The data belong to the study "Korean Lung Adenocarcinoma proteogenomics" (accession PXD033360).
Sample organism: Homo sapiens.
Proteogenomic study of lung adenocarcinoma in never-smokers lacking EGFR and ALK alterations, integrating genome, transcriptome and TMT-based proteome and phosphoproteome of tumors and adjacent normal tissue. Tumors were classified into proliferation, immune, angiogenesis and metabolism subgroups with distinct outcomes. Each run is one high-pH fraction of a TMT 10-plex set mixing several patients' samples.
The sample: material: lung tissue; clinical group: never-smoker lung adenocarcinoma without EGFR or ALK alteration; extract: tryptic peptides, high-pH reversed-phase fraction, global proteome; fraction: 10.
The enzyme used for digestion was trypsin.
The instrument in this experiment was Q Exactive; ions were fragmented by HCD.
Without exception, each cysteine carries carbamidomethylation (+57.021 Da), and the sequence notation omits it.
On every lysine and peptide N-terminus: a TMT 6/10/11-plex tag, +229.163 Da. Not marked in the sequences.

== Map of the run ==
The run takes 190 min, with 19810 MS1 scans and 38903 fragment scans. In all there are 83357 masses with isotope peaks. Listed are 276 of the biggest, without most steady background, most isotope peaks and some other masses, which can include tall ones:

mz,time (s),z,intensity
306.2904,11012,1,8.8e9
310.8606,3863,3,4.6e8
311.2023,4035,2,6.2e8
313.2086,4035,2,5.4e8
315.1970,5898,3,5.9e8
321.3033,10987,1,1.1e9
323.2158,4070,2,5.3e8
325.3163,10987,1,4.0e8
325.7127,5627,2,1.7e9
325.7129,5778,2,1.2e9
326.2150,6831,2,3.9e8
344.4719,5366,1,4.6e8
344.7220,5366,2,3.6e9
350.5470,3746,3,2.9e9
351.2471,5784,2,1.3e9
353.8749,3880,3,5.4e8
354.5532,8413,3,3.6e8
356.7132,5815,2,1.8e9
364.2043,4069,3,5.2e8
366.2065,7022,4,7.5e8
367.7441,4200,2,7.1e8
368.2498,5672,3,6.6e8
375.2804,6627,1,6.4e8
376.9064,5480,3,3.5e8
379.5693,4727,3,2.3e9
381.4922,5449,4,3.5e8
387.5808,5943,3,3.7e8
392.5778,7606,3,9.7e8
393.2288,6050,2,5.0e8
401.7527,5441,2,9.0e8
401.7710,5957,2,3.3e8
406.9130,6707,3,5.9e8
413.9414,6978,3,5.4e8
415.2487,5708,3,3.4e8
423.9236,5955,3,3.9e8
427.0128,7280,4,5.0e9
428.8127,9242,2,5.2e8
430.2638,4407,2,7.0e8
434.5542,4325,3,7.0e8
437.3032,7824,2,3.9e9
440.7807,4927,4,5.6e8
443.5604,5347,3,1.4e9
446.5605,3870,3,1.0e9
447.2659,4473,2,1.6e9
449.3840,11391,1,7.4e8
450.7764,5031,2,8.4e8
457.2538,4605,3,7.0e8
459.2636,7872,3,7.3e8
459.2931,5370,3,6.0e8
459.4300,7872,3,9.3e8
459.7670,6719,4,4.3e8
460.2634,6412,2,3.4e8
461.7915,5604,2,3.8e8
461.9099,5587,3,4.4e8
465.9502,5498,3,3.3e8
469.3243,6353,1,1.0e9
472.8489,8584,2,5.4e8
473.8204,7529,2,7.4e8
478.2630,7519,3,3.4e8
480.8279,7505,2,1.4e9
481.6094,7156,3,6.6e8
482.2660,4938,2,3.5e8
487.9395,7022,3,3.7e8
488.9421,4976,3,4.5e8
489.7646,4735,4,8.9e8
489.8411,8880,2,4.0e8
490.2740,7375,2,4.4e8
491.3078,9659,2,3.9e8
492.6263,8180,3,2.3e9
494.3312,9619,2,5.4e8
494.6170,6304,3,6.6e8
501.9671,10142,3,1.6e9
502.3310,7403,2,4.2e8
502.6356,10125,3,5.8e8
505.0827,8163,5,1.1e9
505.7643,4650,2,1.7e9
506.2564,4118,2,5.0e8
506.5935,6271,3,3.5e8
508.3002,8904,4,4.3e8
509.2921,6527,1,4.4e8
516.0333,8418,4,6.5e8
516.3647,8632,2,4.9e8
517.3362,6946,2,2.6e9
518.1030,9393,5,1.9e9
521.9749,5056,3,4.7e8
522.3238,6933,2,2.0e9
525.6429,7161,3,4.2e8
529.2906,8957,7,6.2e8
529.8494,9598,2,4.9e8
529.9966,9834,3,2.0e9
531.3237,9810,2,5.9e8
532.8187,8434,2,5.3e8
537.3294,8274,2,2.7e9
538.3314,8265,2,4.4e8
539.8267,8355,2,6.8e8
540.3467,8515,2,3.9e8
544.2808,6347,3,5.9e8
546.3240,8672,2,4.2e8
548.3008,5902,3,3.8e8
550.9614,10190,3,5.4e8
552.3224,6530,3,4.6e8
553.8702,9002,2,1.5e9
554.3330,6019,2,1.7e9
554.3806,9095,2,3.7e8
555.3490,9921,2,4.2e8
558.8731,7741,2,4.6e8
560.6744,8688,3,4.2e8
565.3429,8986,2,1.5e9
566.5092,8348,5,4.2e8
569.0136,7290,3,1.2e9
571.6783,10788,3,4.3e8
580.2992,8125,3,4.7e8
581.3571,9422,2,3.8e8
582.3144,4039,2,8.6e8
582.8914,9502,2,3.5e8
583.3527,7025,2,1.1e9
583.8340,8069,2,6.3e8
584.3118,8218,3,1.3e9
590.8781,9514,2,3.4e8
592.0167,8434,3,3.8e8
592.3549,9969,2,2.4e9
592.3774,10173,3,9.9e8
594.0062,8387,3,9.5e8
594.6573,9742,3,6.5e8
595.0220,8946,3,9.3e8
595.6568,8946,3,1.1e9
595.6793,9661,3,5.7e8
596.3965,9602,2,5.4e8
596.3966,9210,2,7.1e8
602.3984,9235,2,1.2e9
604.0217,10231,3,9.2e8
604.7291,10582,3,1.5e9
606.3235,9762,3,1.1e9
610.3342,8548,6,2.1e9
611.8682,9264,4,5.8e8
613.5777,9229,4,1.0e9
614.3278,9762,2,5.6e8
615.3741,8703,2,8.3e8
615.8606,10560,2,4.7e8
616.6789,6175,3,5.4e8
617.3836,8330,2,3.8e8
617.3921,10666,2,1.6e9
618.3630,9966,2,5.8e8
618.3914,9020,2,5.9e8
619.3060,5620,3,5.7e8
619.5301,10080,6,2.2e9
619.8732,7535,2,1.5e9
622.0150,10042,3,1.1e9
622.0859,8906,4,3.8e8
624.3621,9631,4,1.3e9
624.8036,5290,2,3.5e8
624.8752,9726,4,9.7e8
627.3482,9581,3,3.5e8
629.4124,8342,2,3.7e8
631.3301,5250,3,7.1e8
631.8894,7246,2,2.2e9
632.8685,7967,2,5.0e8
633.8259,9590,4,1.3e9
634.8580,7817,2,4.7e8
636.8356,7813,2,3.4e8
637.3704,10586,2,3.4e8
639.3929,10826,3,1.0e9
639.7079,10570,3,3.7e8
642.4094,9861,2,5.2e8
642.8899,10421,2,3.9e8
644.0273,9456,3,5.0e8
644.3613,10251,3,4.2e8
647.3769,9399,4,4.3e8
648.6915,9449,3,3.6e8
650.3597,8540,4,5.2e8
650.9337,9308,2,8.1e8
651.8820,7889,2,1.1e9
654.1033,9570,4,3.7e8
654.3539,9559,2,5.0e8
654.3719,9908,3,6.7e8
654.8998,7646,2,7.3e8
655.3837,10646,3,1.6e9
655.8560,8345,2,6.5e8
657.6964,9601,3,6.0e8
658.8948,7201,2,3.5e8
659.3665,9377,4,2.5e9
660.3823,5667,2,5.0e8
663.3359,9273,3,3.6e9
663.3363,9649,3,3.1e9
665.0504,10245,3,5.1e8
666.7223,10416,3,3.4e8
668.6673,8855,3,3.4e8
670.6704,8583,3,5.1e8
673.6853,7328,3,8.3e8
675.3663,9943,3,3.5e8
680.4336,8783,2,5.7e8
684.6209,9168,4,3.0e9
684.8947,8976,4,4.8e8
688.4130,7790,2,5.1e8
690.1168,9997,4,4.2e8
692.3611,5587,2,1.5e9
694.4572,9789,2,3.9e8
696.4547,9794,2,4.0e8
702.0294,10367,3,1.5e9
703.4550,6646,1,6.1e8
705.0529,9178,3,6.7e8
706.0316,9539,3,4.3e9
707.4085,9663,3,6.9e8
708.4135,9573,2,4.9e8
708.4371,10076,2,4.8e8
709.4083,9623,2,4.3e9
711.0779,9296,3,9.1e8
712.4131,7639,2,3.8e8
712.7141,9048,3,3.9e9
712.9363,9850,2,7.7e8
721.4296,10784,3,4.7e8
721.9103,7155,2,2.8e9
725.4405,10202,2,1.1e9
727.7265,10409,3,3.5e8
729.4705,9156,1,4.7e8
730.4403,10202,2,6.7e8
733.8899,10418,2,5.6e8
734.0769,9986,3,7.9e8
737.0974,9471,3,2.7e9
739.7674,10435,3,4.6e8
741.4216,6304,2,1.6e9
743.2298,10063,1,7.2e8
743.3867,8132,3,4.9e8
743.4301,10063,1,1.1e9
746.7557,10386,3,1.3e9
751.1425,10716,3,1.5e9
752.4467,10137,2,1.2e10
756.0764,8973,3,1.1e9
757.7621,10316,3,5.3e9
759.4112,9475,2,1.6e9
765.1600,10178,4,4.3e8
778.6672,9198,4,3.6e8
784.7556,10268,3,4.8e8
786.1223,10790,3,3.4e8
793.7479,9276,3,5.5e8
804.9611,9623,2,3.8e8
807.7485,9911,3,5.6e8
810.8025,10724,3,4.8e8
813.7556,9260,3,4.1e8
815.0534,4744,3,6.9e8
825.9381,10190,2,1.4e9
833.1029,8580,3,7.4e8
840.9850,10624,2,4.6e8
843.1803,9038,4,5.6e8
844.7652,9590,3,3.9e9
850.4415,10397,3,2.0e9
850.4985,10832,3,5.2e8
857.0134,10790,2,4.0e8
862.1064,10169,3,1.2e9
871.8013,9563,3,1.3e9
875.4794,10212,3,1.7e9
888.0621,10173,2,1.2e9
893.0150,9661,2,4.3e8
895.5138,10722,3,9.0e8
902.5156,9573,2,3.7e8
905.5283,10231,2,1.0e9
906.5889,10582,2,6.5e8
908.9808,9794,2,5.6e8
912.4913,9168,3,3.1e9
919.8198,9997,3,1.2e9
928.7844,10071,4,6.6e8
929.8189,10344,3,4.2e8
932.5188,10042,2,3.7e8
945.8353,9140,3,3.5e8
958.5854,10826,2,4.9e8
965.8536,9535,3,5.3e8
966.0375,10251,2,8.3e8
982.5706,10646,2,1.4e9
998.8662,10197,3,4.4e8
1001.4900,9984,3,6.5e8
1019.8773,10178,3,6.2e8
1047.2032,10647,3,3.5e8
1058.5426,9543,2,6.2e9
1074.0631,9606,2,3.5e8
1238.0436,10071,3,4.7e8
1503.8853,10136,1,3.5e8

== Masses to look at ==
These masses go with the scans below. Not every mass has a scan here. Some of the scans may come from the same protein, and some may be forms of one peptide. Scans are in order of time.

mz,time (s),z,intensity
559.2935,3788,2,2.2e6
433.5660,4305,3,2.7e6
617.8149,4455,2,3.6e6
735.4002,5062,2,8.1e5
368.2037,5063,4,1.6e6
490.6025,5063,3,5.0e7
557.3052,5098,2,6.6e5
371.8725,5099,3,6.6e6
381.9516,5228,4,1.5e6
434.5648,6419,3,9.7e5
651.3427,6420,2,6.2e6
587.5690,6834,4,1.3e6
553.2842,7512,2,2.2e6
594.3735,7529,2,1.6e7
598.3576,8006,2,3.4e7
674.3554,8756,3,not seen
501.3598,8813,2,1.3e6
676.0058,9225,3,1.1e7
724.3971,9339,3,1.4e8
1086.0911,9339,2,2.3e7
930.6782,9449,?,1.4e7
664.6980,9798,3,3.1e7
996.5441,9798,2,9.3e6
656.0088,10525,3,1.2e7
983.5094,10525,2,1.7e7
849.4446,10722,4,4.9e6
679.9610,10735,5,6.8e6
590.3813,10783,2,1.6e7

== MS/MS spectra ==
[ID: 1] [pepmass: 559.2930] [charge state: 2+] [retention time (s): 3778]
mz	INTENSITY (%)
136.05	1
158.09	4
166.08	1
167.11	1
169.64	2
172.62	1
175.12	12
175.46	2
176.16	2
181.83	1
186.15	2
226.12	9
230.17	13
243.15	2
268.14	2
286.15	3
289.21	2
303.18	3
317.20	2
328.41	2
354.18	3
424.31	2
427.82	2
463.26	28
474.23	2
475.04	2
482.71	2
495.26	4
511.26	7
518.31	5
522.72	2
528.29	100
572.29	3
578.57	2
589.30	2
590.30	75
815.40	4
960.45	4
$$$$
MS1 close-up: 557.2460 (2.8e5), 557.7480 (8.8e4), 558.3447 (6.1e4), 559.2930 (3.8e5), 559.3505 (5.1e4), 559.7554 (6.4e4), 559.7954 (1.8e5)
Fragment assignments: y1 +R (175.12); y2 +Q (303.18); y4 +PQ (528.29); b1 +S (317.20); b4 +GTD (590.30); y1-NH3 (158.09); y2-NH3 (286.15); y4-NH3 (511.26); b4-H2O (572.29); a1 (289.21); internal PQ (226.12); internal PQQ (354.18); cleaved tag (230.17)
Candidate peptides: {"SGTDPQQR": 0.95}

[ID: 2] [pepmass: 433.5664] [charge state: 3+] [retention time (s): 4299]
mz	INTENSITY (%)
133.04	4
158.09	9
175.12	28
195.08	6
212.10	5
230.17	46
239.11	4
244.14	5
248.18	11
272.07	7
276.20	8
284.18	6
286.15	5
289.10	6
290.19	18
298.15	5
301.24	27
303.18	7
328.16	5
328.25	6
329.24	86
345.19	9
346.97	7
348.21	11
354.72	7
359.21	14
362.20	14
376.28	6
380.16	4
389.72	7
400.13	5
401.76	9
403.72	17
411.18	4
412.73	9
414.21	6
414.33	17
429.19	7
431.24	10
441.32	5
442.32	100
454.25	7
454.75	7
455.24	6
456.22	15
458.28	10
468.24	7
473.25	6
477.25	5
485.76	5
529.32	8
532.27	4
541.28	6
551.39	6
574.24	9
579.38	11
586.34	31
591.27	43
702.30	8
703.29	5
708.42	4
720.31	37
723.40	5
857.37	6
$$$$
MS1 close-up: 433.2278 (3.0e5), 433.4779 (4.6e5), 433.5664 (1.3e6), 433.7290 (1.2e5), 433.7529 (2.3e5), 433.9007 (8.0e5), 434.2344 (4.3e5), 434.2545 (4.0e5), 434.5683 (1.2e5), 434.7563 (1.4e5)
Fragment assignments: y1 +R (175.12); y2 +Q (303.18); y3 +Q (431.24); y4 +C (591.27); y5 +E (720.31); y6 +H (857.37); y6(2+) (429.19); b1 +V (329.24); b2 +I (442.32); b3 +H (579.38); b3(2+) (290.19); b4 +E (708.42); b4(2+) (354.72); y1-NH3 (158.09); y2-NH3 (286.15); y3-NH3 (414.21); y4-NH3 (574.24); y5-H2O (702.30); a1 (301.24); a2 (414.33); a3 (551.39); internal CQ (289.10); imm(C(cam)) (133.04); cleaved tag (230.17)
Candidate peptides: {"VIHECQQR": 0.99}

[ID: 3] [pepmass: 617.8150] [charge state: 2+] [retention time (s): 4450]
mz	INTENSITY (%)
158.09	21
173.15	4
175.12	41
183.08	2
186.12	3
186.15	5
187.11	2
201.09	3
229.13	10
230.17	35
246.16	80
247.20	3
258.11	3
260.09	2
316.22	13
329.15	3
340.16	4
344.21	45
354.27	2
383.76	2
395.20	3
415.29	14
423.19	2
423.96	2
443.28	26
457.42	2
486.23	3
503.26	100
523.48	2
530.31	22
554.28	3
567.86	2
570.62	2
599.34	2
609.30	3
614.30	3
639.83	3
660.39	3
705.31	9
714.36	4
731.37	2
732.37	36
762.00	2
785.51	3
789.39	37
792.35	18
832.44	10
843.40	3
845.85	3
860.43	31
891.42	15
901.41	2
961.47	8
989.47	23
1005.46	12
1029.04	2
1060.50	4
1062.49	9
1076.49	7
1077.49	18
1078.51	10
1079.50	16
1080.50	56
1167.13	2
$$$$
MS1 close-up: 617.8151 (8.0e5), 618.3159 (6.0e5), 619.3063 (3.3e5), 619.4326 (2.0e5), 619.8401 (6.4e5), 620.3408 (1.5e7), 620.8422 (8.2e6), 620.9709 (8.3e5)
Fragment assignments: y1 +R (175.12); y2 +A (246.16); y5 +GAE (503.26); y7 +SD (705.31); y8 +S (792.35); y9 +V (891.42); b1 +N (344.21); b2 +V (443.28); b3 +S (530.31); b5 +SD (732.37); b6 +G (789.39); b7 +A (860.43); b8 +E (989.47); b9 +A (1060.50); y1-NH3 (158.09); y2-NH3 (229.13); y5-NH3 (486.23); b4-H2O (599.34); b5-H2O (714.36); b7-NH3 (843.40); a1 (316.22); a2 (415.29); a7 (832.44); a8 (961.47); p-NH3(2+) (609.30); internal AE-H2O (183.08); internal VS (187.11); internal AE (201.09); internal GAE (258.11); internal SDG (260.09); internal GAEA (329.15); cleaved tag (230.17)
Candidate peptides: {"NVSSDGAEAR": 0.99}

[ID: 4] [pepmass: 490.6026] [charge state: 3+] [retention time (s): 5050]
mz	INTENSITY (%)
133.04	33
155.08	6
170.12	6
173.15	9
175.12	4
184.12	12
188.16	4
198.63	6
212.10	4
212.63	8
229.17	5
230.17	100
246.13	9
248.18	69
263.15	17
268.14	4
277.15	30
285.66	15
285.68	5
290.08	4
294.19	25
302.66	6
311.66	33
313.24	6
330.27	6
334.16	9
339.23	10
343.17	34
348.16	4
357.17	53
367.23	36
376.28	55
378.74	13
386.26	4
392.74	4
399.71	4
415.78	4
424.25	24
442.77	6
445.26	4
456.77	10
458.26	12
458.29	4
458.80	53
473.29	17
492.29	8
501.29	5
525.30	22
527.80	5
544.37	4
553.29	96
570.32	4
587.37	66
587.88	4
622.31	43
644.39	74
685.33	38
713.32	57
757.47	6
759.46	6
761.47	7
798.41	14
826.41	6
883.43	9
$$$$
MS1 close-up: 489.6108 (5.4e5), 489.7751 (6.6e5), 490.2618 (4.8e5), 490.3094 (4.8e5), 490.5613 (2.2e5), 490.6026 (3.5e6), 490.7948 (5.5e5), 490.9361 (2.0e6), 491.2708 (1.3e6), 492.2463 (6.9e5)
Fragment assignments: y1 +K (376.28); y3 +PN (587.37); y3(2+) (294.19); y4 +G (644.39); y5 +I (757.47); b1 +H (367.23); b1(2+) (184.12); b2 +G (424.25); b2(2+) (212.63); b3 +E (553.29); b3(2+) (277.15); b4 +C (713.32); b4(2+) (357.17); b5 +I (826.41); b6 +G (883.43); y2-NH3 (473.29); y3-NH3(2+) (285.68); b3-H2O(2+) (268.14); b4-H2O(2+) (348.16); a1 (339.23); a3 (525.30); a4 (685.33); a5 (798.41); internal GP (155.08); internal PN (212.10); internal EC (290.08); imm(C(cam)) (133.04); cleaved tag (230.17)
Candidate peptides: {"HGECIGPNK": 0.99}

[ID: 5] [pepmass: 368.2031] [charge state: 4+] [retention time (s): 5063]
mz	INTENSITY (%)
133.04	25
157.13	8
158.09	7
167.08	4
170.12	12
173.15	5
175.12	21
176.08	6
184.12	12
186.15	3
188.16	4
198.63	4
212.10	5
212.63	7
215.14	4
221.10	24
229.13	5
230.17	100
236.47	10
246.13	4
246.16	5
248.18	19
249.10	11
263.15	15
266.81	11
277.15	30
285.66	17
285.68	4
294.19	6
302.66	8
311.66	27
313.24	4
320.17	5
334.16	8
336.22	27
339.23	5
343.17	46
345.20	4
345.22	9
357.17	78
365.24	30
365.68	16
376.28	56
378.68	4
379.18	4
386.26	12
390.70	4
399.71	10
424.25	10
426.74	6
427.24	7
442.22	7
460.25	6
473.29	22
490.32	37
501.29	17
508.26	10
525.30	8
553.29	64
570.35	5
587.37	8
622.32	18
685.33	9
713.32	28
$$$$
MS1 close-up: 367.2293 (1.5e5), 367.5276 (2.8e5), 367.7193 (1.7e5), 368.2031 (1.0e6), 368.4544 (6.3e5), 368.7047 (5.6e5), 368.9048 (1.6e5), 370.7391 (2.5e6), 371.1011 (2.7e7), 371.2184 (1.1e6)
Same neutral mass as scan 4, in a different charge state and at about the same time. Recurring here: that scan's b2(2+), b3, b3(2+), b4, b4(2+), y1, y3 and y3(2+).
Fragment assignments: y1 +K (376.28); y2 +N (490.32); y3 +P (587.37); y3(2+) (294.19); b1(2+) +H (184.12); b2 +G (424.25); b2(2+) (212.63); b3 +E (553.29); b3(2+) (277.15); b4 +C (713.32); b4(2+) (357.17); b6(2+) +IG (442.22); y2-NH3 (473.29); y3-NH3 (570.35); y3-NH3(2+) (285.68); a1 (339.23); a3 (525.30); a4 (685.33); imm(C(cam)) (133.04); cleaved tag (230.17)
Candidate peptides: {"HGECIGPNK": 0.99}

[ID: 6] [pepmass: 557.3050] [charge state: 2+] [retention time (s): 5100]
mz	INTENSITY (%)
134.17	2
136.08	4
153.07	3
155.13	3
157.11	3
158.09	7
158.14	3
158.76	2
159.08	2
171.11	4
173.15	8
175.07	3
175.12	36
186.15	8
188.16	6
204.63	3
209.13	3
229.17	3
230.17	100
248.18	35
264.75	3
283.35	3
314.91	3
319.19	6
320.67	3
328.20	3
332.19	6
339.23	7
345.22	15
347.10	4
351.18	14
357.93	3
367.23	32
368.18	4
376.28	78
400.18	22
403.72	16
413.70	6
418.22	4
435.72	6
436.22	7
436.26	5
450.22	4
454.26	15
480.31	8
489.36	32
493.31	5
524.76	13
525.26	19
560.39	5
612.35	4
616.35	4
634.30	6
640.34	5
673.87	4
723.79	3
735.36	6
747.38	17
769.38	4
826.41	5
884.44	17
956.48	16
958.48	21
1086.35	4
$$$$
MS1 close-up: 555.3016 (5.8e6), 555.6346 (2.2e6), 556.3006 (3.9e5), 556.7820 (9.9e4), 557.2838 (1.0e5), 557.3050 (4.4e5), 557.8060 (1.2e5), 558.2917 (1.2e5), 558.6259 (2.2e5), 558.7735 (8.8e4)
Fragment assignments: y1 +R (175.12); y3 +GL (345.22); y5 +CE (634.30); y6 +I (747.38); b1 +H (367.23); b2 +I (480.31); b3 +C (640.34); b4 +E (769.38); b5 +G (826.41); b5(2+) (413.70); y1-H2O (157.11); y1-NH3 (158.09); y3-NH3 (328.20); a1 (339.23); a3 (612.35); internal CEG (347.10); cleaved tag (230.17)
Candidate peptides: {"HICEGLR": 0.99}

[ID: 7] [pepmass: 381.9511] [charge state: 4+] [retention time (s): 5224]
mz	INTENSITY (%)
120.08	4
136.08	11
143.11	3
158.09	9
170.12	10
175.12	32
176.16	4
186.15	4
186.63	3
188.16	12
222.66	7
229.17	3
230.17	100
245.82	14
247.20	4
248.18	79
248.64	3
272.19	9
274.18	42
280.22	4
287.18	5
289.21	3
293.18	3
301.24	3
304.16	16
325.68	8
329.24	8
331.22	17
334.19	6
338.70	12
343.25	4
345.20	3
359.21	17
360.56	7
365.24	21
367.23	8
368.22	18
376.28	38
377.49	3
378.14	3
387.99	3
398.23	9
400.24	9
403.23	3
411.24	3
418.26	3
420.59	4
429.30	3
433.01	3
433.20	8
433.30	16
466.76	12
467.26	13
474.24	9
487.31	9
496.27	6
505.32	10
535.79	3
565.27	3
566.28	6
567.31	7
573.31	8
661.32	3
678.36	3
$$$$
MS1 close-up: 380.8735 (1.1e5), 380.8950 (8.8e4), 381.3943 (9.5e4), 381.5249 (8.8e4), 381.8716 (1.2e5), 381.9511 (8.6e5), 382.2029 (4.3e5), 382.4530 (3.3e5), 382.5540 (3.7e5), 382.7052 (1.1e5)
Fragment assignments: no assignments
Candidate peptides: no confident match

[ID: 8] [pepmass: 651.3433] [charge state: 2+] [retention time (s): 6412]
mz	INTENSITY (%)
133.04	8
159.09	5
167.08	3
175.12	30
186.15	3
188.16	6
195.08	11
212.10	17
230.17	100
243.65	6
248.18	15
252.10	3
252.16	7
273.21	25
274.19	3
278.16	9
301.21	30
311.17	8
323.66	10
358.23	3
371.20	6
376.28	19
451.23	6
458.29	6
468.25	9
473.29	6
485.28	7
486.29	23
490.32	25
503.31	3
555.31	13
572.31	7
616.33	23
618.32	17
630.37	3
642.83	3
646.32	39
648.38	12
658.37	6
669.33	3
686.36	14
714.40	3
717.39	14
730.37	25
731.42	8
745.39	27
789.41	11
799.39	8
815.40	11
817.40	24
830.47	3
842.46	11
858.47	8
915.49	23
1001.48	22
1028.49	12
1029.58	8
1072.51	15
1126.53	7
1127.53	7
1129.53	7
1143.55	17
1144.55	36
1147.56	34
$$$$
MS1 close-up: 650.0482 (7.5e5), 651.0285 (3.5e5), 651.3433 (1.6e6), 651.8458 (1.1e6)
Fragment assignments: y1 +R (175.12); y2 +V (274.19); y4 +PN (485.28); y5 +S (572.31); y6 +N (686.36); y7 +E (815.40); y8 +W (1001.48); b1 +A (301.21); b3 +WE (616.33); b4 +N (730.37); b5 +S (817.40); y3-NH3 (371.20); y4-NH3 (468.25); y6-NH3 (669.33); b5-H2O (799.39); a1 (273.21); a5 (789.41); p-NH3(2+) (642.83); internal PNV (311.17); imm(W) (159.09); cleaved tag (230.17)
Candidate peptides: {"AWENSPNVR": 0.99}

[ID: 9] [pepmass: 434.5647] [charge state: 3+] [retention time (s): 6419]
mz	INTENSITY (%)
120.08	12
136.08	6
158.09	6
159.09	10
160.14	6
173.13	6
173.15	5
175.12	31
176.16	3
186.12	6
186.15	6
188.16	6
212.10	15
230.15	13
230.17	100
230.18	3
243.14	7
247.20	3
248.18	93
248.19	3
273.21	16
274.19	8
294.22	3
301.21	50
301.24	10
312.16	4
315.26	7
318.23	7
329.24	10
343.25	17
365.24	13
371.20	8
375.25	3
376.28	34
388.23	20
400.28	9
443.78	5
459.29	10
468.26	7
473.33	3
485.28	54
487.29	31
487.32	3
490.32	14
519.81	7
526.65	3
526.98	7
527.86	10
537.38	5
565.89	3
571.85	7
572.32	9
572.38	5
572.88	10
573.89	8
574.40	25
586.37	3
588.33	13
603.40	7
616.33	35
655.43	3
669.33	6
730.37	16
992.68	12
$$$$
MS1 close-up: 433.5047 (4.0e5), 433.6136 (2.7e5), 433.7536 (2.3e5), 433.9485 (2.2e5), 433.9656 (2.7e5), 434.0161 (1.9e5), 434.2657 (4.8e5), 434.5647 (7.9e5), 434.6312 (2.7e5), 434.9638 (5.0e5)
Same neutral mass as scan 8, at another charge and at about the same time. Recurring here: scan 8's b1, b3, b4, y1, y2, y4 and y5.
Fragment assignments: y1 +R (175.12); y2 +V (274.19); y3 +N (388.23); y4 +P (485.28); y4(2+) (243.14); y5 +S (572.32); b1 +A (301.21); b2 +W (487.29); b3 +E (616.33); b4 +N (730.37); y1-NH3 (158.09); y3-NH3 (371.20); y4-NH3 (468.26); y6-NH3 (669.33); a1 (273.21); a2 (459.29); a3 (588.33); imm(W) (159.09); cleaved tag (230.17)
Candidate peptides: {"AWENSPNVR": 0.99}

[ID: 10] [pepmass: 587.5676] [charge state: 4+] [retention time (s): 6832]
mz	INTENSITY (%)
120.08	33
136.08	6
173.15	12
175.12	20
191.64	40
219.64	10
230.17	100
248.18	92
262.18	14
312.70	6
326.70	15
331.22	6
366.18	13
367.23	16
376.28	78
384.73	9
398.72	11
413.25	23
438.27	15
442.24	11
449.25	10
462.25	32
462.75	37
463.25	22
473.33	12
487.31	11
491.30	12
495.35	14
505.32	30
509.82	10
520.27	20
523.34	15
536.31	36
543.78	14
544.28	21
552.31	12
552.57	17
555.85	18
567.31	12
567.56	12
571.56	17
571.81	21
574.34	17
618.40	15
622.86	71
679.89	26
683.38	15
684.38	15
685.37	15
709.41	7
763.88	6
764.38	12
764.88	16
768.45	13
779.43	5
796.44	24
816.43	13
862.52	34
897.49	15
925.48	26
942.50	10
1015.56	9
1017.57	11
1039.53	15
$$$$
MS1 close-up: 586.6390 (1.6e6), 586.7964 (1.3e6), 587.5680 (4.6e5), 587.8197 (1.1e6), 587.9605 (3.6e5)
Fragment assignments: y1 +K (376.28); y2 +E (505.32); y3 +L (618.40); y5 +PF (862.52); y6(2+) +R (509.82); y7(2+) +E (574.34); y8(2+) +P (622.86); y9(2+) +N (679.89); y12(2+) +GSE (816.43); y2-H2O (487.31); b3-CH4SO (523.34); b6-CH4SO (796.44); b7-CH4SO (925.48); b8-CH4SO (1039.53); p-CH4SO(4+) (571.56); imm(F) (120.08); cleaved tag (230.17); p-CH4SO(4+) iso1 (571.81)
Candidate peptides: {"M(+15.99)PIEGSENPERPFLEK": 0.90}

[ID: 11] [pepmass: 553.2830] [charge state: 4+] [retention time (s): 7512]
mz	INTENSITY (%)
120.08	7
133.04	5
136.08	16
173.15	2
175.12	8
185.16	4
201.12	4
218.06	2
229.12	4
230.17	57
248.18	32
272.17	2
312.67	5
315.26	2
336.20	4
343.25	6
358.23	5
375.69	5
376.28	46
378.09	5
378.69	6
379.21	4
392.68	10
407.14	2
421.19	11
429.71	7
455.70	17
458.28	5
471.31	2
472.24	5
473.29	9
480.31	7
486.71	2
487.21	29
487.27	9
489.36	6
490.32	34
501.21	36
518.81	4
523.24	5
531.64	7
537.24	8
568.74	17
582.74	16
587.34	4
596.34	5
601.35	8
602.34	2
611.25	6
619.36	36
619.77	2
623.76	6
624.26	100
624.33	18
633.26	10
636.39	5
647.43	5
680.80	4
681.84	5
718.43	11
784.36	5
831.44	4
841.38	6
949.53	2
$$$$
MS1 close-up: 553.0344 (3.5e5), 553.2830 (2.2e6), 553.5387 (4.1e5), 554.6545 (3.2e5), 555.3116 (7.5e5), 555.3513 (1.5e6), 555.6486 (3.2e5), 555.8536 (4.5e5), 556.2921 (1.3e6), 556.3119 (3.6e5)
Fragment assignments: y1 +K (376.28); y2 +N (490.32); y3 +E (619.36); y4 +V (718.43); b1 +Q (358.23); b2 +E (487.27); b3 +H (624.33); b3(2+) (312.67); b4 +C (784.36); b4(2+) (392.68); b5 +G (841.38); b5(2+) (421.19); b6(2+) +C (501.21); b7(2+) +Y (582.74); b8(2+) +T (633.26); y2-NH3 (473.29); y3-H2O (601.35); y3-NH3 (602.34); b8-H2O(2+) (624.26); b9-H2O(2+) (680.80); a3 (596.34); internal VE-CO (201.12); internal CG (218.06); internal VE (229.12); internal CGC (378.09); imm(C(cam)) (133.04); imm(Y) (136.08); cleaved tag (230.17)
Candidate peptides: {"QEHCGCYTLLVENK via the M+1 peak": 0.99}

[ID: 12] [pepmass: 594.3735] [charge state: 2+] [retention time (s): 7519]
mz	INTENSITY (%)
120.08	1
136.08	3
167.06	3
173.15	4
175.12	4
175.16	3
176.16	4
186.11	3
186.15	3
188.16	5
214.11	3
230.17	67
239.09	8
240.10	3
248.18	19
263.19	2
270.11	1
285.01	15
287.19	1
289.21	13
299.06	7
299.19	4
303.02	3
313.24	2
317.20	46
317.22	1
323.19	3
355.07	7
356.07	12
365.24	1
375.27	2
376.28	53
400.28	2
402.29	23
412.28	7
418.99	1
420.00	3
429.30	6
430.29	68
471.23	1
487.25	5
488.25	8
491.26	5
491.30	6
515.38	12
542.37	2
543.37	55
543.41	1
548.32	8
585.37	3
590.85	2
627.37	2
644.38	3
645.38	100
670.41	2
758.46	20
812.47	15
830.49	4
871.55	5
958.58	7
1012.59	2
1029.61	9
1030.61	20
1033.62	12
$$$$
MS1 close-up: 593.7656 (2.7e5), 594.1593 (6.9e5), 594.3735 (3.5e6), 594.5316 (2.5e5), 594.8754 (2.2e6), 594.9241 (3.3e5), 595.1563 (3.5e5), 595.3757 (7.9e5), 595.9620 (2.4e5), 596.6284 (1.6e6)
Fragment assignments: y1 +K (376.28); y2 +D (491.30); y3 +G (548.32); y4 +P (645.38); y4(2+) (323.19); y5 +L (758.46); y6 +I (871.55); b1 +S (317.20); b2 +I (430.29); b3 +L (543.37); b6 +PGD (812.47); y4-H2O (627.37); b2-H2O (412.28); a1 (289.21); a2 (402.29); a3 (515.38); p-H2O(2+) (585.37); internal PGD (270.11); cleaved tag (230.17)
Candidate peptides: {"SILPGDK": 0.99}

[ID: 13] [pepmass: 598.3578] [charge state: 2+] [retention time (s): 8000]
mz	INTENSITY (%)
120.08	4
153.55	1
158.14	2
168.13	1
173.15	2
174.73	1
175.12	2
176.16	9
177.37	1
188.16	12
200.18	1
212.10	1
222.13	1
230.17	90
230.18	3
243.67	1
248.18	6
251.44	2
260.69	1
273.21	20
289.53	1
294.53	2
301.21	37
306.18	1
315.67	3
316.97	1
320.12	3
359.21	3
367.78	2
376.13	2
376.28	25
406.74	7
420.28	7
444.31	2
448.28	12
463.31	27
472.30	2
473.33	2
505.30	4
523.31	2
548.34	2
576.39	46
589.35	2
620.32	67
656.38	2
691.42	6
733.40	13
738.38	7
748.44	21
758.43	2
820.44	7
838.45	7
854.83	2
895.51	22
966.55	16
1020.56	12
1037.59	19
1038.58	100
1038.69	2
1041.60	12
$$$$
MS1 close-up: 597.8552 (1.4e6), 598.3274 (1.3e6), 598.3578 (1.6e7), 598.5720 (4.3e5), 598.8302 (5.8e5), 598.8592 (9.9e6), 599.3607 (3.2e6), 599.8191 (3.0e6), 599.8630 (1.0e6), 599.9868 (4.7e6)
Fragment assignments: y1 +K (376.28); y2 +S (463.31); y3 +L (576.39); y4 +D (691.42); y5 +G (748.44); y6 +F (895.51); b1 +A (301.21); b2 +F (448.28); b3 +G (505.30); b4 +D (620.32); b5 +L (733.40); b6 +S (820.44); a1 (273.21); a2 (420.28); p-H2O(2+) (589.35); internal FGD (320.12); imm(F) (120.08); cleaved tag (230.17)
Candidate peptides: {"AFGDLSK": 0.99}

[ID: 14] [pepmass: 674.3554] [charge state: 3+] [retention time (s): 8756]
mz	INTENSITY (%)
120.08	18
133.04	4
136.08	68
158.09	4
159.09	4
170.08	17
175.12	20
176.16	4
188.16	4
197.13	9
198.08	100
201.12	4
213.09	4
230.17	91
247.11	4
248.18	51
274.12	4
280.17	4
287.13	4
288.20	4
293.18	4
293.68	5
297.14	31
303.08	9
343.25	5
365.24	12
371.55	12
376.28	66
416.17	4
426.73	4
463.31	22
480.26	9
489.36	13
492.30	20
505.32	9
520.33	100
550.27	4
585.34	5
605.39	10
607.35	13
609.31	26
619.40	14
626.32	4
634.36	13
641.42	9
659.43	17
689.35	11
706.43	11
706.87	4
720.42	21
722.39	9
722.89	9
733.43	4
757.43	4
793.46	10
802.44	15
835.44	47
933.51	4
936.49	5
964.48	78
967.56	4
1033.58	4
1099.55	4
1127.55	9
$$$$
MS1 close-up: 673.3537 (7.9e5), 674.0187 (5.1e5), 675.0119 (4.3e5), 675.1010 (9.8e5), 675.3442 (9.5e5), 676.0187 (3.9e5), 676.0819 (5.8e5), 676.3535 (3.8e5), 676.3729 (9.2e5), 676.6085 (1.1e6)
Fragment assignments: y1 +K (376.28); y2 +S (463.31); y3 +G (520.33); y4 +V (619.40); y5 +S (706.43); y6 +S (793.46); b2 +YV (492.30); b3 +L (605.39); b4 +D (720.42); b5 +D (835.44); b6 +E (964.48); b7 +Y (1127.55); a1 (365.24); a6 (936.49); a7 (1099.55); imm(Y) (136.08); cleaved tag (230.17)
Candidate peptides: {"YVLDDEYTSSVGSK": 0.99}

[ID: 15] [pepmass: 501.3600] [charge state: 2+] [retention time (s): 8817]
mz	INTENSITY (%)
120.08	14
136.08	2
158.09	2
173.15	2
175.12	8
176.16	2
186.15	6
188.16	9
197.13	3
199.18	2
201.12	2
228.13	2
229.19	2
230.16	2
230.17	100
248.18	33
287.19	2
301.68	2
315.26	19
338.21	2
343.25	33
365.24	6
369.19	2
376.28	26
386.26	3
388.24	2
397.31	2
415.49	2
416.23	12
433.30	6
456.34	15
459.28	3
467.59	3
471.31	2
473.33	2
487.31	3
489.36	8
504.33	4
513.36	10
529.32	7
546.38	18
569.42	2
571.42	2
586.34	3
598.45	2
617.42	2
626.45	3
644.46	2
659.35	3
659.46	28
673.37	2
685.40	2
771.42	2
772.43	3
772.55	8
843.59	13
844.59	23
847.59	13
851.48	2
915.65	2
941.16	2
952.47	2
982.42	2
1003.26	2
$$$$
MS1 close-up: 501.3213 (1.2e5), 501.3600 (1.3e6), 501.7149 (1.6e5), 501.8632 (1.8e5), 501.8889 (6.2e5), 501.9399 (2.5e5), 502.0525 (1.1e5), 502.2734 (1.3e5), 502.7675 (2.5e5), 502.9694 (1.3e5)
Fragment assignments: no assignments
Candidate peptides: no reliable match

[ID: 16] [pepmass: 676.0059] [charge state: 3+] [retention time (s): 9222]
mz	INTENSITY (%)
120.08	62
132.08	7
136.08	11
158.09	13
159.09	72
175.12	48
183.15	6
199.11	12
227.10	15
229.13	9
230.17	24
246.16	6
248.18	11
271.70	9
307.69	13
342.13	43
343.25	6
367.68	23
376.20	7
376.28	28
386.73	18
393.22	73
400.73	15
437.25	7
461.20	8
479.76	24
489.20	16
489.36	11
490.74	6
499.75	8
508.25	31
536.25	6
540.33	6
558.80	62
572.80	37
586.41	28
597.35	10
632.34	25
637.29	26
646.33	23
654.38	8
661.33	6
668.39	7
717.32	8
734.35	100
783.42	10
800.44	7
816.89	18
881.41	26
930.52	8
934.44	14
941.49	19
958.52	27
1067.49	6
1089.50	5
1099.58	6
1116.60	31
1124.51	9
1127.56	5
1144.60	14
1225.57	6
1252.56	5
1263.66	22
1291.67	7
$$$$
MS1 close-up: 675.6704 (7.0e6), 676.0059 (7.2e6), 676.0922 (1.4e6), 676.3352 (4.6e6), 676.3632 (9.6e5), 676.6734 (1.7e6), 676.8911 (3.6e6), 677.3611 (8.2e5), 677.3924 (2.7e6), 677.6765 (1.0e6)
Fragment assignments: y1 +R (175.12); y2 +A (246.16); y3 +F (393.22); y4 +D (508.25); y5 +E (637.29); y6 +P (734.35); y6(2+) (367.68); y7 +F (881.41); y8 +W (1067.49); y9 +G (1124.51); y10 +T (1225.57); b1 +L (343.25); b3(2+) +RD (307.69); b5 +GE (800.44); b5(2+) (400.73); b7 +TG (958.52); b7(2+) (479.76); b8 +W (1144.60); b8(2+) (572.80); b9 +F (1291.67); b9(2+) (646.33); b12(2+) +PED (816.89); y1-NH3 (158.09); y2-NH3 (229.13); y3-NH3 (376.20); y6-NH3 (717.32); b3-NH3 (597.35); b4-NH3 (654.38); b5-NH3 (783.42); b7-NH3 (941.49); b8-NH3 (1127.56); a7 (930.52); a8 (1116.60); a9 (1263.66); internal PE-CO (199.11); internal PE (227.10); internal PED (342.13); internal FPED (489.20); imm(F) (120.08); imm(W) (159.09); cleaved tag (230.17)
Candidate peptides: {"LRDGETGWFPEDFAR via the M+1 peak": 0.99}

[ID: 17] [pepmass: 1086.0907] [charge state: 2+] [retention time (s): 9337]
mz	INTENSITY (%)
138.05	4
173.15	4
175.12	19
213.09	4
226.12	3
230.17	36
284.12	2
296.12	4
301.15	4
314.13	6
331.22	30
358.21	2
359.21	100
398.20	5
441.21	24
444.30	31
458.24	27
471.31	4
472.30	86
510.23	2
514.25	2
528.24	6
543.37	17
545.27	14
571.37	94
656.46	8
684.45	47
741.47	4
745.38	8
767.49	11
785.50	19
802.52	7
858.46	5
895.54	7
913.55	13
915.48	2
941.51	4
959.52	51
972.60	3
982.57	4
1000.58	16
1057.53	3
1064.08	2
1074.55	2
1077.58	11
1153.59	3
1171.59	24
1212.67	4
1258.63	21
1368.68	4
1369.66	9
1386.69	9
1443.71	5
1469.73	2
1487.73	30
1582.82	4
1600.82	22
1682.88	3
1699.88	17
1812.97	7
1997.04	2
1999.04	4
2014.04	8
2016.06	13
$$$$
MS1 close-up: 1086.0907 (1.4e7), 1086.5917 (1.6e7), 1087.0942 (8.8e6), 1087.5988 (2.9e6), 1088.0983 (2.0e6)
Fragment assignments: y1 +R (175.12); y4 +PGE (458.24); y5 +S (545.27); y7 +SL (745.38); y8 +L (858.46); y9 +T (959.52); y15 (1600.82); y16 +V (1699.88); y17 +I (1812.97); b1 +E (359.21); b2 +I (472.30); b3 +V (571.37); b9 (1212.67); b17 (1997.04); y4-NH3 (441.21); y5-NH3 (528.24); y9-H2O (941.51); a1 (331.22); a2 (444.30); a3 (543.37); p-NH3(2+) (1077.58); internal PGE (284.12); cleaved tag (230.17)
Candidate peptides: {"EIVMTQSPPTLSLSPGER": 0.90}

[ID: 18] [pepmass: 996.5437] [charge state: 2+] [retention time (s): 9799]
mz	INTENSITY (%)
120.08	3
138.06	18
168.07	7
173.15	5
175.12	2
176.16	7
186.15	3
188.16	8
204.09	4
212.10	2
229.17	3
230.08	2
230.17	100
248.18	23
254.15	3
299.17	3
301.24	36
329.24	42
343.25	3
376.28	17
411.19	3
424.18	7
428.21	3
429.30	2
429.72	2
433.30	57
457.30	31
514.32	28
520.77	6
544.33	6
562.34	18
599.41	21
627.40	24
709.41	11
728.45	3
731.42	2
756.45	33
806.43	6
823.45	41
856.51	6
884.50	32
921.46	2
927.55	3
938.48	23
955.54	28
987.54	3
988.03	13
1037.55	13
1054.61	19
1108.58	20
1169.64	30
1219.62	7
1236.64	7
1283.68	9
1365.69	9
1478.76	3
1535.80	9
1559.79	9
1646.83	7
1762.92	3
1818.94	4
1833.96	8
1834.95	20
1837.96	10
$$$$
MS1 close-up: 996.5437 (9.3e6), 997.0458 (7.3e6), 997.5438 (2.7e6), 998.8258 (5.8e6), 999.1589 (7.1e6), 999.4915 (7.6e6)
Fragment assignments: y1 +K (376.28); y2 +G (433.30); y3 +E (562.34); y4 +F (709.41); y5 +N (823.45); y6 +D (938.48); y7 +V (1037.55); y8 +A (1108.58); y9 +Q (1236.64); y10 +E (1365.69); y11 +L (1478.76); y12 +G (1535.80); b1 +V (329.24); b2 +Q (457.30); b3 +G (514.32); b4 +L (627.40); b5 +E (756.45); b6 +Q (884.50); b7 +A (955.54); b8 +V (1054.61); b9 +D (1169.64); b10 +N (1283.68); b12 +FE (1559.79); y3-H2O (544.33); y5-NH3 (806.43); y6-NH3 (921.46); y9-NH3 (1219.62); y13-NH3 (1646.83); a1 (301.24); a2 (429.30); a4 (599.41); a5 (728.45); a6 (856.51); a7 (927.55); p-H2O(2+) (987.54); p-NH3(2+) (988.03); internal DN (230.08); internal QGL (299.17); internal QGLE (428.21); imm(F) (120.08); cleaved tag (230.17)
Candidate peptides: {"VQGLEQAVDNFEGK": 0.99}

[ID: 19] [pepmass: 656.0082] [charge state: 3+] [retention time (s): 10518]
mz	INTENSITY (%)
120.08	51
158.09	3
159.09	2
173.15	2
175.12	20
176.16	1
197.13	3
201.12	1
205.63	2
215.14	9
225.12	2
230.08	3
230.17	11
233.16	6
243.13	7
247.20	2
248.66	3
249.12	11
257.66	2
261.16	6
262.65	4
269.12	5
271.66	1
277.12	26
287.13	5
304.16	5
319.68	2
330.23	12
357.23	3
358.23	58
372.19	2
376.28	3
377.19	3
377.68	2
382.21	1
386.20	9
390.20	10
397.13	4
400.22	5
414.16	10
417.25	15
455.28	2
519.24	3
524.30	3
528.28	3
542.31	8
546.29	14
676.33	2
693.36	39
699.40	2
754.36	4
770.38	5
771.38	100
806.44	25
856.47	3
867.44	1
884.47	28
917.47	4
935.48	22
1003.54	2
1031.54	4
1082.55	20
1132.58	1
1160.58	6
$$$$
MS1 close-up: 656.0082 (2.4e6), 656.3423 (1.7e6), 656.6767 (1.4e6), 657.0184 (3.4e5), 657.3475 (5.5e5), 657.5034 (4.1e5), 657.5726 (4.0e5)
Fragment assignments: y1 +R (175.12); y2 +E (304.16); y3 +I (417.25); y4 +E (546.29); y5 +F (693.36); y6 +I (806.44); y7 +E (935.48); y8 +F (1082.55); b1 +Q (358.23); b2 +P (455.28); b3 +S (542.31); b5 +ND (771.38); b6 +L (884.47); b7 +F (1031.54); b8 +E (1160.58); y1-NH3 (158.09); y2-NH3 (287.13); y3-NH3 (400.22); y4-H2O (528.28); y5-NH3 (676.33); y7-H2O (917.47); b3-H2O (524.30); b5-NH3 (754.36); b6-NH3 (867.44); a1 (330.23); a6 (856.47); a7 (1003.54); a8 (1132.58); internal EI-CO (215.14); internal EI-H2O (225.12); internal ND (230.08); internal LF-CO (233.16); internal EI (243.13); internal FE-CO (249.12); internal LF (261.16); internal FE (277.12); internal LFE-H2O (372.19); internal LFE (390.20); internal PSND (414.16); internal EIFE (519.24); imm(F) (120.08); cleaved tag (230.17)
Candidate peptides: {"QPSNDLFEIFEIER": 0.99}

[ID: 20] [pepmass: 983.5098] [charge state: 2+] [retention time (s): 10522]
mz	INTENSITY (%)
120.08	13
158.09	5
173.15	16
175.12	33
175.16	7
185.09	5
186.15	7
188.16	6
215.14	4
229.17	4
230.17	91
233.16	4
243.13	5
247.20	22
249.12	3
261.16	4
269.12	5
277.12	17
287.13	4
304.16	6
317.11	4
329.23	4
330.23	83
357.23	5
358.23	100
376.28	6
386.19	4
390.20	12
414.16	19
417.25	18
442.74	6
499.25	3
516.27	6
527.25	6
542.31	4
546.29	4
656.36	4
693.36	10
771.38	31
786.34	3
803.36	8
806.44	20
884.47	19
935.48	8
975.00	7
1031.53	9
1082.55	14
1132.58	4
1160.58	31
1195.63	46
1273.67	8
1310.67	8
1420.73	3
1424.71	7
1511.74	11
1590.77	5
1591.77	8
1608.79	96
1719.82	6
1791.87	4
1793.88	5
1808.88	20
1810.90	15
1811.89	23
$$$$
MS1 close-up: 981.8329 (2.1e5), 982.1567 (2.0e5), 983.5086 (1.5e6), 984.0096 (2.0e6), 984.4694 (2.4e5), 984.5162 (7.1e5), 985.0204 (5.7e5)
Same neutral mass as scan 19, in a different charge state and at about the same time. Shared peaks include scan 19's y1, y2, y3, y4, y5, y6, y7 and y8.
Fragment assignments: y1 +R (175.12); y2 +E (304.16); y3 +I (417.25); y4 +E (546.29); y5 +F (693.36); y6 +I (806.44); y7 +E (935.48); y8 +F (1082.55); y9 +L (1195.63); y10 +D (1310.67); y11 +N (1424.71); y12 +S (1511.74); y13 +P (1608.79); b1 +Q (358.23); b3 +PS (542.31); b4 +N (656.36); b5 +D (771.38); b6 +L (884.47); b7 +F (1031.53); b8 +E (1160.58); b9 +I (1273.67); b10 +F (1420.73); y1-NH3 (158.09); y2-NH3 (287.13); y13-H2O (1590.77); y13-NH3 (1591.77); a1 (330.23); a8 (1132.58); p-NH3(2+) (975.00); internal PS (185.09); internal EI-CO (215.14); internal LF-CO (233.16); internal EI (243.13); internal FE-CO (249.12); internal LF (261.16); internal FE (277.12); internal SND (317.11); internal LFE (390.20); internal PSND (414.16); internal PSNDL (527.25); imm(F) (120.08); cleaved tag (230.17)
Candidate peptides: {"QPSNDLFEIFEIER": 0.99}

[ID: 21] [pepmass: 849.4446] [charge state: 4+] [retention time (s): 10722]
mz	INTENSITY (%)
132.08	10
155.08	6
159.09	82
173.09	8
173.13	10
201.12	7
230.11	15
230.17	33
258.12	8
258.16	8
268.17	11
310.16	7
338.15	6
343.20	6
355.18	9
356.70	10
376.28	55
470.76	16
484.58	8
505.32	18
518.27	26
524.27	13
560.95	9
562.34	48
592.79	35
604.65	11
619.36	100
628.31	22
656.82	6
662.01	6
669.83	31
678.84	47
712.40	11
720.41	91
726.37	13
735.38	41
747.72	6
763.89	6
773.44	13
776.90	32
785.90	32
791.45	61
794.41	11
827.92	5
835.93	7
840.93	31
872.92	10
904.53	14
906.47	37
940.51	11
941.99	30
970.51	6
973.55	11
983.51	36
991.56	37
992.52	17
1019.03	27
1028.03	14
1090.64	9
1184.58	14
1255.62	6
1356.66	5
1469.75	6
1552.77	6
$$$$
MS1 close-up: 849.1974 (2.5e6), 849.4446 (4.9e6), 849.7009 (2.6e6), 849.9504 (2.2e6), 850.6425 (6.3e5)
Fragment assignments: y1 +K (376.28); y2 +E (505.32); y3 +G (562.34); y4 +G (619.36); y5 +T (720.41); y6 +A (791.45); y7 +L (904.53); y8 +S (991.56); y9 +V (1090.64); y6-H2O (773.44); y8-H2O (973.55); b4-CH4SO (712.40); b6-CH4SO (940.51); b8-CH4SO (1184.58); b9-CH4SO (1255.62); b10-CH4SO (1356.66); b11-CH4SO (1469.75); b13-H2O(2+) (872.92); internal AT-H2O (155.08); internal AT (173.09); internal SL-CO (173.13); internal SL (201.12); internal TQ (230.11); internal AW (258.12); internal LTQ (343.20); imm(W) (159.09); cleaved tag (230.17)
Candidate peptides: {"RM(+15.99)QDLDEDATLTQLATAWVSLATGGEK": 0.90}

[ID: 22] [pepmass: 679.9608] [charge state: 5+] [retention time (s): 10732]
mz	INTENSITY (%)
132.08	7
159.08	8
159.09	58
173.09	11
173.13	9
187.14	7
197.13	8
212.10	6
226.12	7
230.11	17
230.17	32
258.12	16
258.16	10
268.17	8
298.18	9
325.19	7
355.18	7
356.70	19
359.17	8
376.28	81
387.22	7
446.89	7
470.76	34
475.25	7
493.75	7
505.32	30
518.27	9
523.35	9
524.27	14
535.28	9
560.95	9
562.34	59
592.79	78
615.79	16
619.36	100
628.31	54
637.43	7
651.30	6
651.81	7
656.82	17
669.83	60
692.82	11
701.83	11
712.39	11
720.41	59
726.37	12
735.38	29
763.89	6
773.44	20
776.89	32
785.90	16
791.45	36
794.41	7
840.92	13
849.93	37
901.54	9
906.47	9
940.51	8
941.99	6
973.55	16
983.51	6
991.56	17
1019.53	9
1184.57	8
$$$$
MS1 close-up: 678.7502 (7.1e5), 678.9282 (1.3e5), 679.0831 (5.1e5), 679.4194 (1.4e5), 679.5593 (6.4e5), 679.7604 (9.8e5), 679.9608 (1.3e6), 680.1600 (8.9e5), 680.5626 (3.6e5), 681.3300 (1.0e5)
Fragment assignments: y1 +K (376.28); y2 +E (505.32); y3 +G (562.34); y4 +G (619.36); y5 +T (720.41); y6 +A (791.45); y8 +SL (991.56); y6-H2O (773.44); y6-H2O(2+) (387.22); y8-H2O (973.55); b4-CH4SO (712.39); b6-CH4SO (940.51); b6-H2O(2+) (493.75); b8-CH4SO (1184.57); b8-H2O(2+) (615.79); b9-H2O(2+) (651.30); b10-H2O(2+) (701.83); internal TG (159.08); internal AT (173.09); internal TQ-H2O (212.10); internal TQ (230.11); internal AW (258.12); internal TAW (359.17); imm(W) (159.09); cleaved tag (230.17); b9-H2O(2+) iso1 (651.81)
Candidate peptides: {"RM(+15.99)QDLDEDATLTQLATAWVSLATGGEK via the M+1 peak": 0.75, "RMQDLDEDATLTQLATAW(+15.99)VSLATGGEK via the M+1 peak": 0.15}
These differ only in where the modification sits.

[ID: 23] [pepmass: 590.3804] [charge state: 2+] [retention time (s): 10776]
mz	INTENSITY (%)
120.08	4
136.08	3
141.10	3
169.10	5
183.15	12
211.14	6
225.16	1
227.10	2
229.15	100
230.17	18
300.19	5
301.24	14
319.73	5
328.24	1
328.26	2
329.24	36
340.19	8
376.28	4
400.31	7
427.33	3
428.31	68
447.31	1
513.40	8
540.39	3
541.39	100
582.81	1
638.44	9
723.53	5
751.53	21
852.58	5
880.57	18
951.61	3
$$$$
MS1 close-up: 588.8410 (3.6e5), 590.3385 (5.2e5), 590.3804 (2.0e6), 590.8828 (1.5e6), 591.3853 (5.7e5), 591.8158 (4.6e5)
Fragment assignments: y2 +PI (229.15); y3 +A (300.19); b1 +V (329.24); b2 +V (428.31); b3 +L (541.39); b4 +P (638.44); b5 +I (751.53); b6 +E (880.57); b7 +A (951.61); y2-H2O (211.14); a1 (301.24); a2 (400.31); a3 (513.40); a5 (723.53); a6 (852.58); internal AP-CO (141.10); internal AP (169.10); internal PIE (340.19); cleaved tag (230.17)
Candidate peptides: {"VVLPIEAPI": 0.99}

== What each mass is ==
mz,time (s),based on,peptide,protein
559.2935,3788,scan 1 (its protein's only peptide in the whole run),SGTDPQQR,GALT (rests on one peptide)
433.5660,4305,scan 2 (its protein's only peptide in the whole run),VIHECQQR,CUL2 (rests on one peptide)
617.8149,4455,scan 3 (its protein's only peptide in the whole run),NVSSDGAEAR,ARVCF (rests on one peptide)
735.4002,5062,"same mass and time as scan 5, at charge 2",HGECIGPNK,NPNT
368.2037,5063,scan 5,HGECIGPNK,NPNT
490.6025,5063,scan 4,HGECIGPNK,NPNT
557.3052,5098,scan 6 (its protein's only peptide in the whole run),HICEGLR,CPZ (rests on one peptide)
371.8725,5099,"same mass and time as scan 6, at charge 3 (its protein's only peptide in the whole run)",HICEGLR,CPZ (rests on one peptide)
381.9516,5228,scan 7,not assigned,-
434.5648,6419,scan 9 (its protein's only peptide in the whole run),AWENSPNVR,PRRC2C (rests on one peptide)
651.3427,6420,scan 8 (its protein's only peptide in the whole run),AWENSPNVR,PRRC2C (rests on one peptide)
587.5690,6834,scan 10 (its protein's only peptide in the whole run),M(+15.99)PIEGSENPERPFLEK,CCNT1 (rests on one peptide)
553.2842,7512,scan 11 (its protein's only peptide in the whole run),QEHCGCYTLLVENK via the M+1 peak,MYLK (rests on one peptide)
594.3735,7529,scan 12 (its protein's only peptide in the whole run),SILPGDK,PAK1 (rests on one peptide)
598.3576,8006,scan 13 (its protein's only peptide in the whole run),AFGDLSK,GALNT3 (rests on one peptide)
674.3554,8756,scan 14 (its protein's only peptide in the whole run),YVLDDEYTSSVGSK,BTK (rests on one peptide)
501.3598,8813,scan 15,not assigned,-
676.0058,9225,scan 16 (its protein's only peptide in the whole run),LRDGETGWFPEDFAR via the M+1 peak,ARHGEF16 (rests on one peptide)
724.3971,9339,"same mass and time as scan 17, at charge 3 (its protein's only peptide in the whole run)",EIVMTQSPPTLSLSPGER,IGKV3-7 (rests on one peptide)
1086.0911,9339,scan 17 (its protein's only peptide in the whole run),EIVMTQSPPTLSLSPGER,IGKV3-7 (rests on one peptide)
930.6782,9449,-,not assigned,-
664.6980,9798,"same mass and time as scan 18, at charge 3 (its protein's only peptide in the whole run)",VQGLEQAVDNFEGK,BAG3 (rests on one peptide)
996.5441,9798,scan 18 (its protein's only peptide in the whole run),VQGLEQAVDNFEGK,BAG3 (rests on one peptide)
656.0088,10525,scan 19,QPSNDLFEIFEIER,NPNT
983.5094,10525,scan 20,QPSNDLFEIFEIER,NPNT
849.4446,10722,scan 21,RM(+15.99)QDLDEDATLTQLATAWVSLATGGEK,COPE
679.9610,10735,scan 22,RM(+15.99)QDLDEDATLTQLATAWVSLATGGEK via the M+1 peak (site uncertain),COPE
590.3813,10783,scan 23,VVLPIEAPI,MT-CO2

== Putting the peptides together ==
- Scans 4, 5, 19 and 20: 2 peptides of Nephronectin (NPNT, Q6UXI9). These scans cover residues 66-74 and 390-403 of its 565 residues.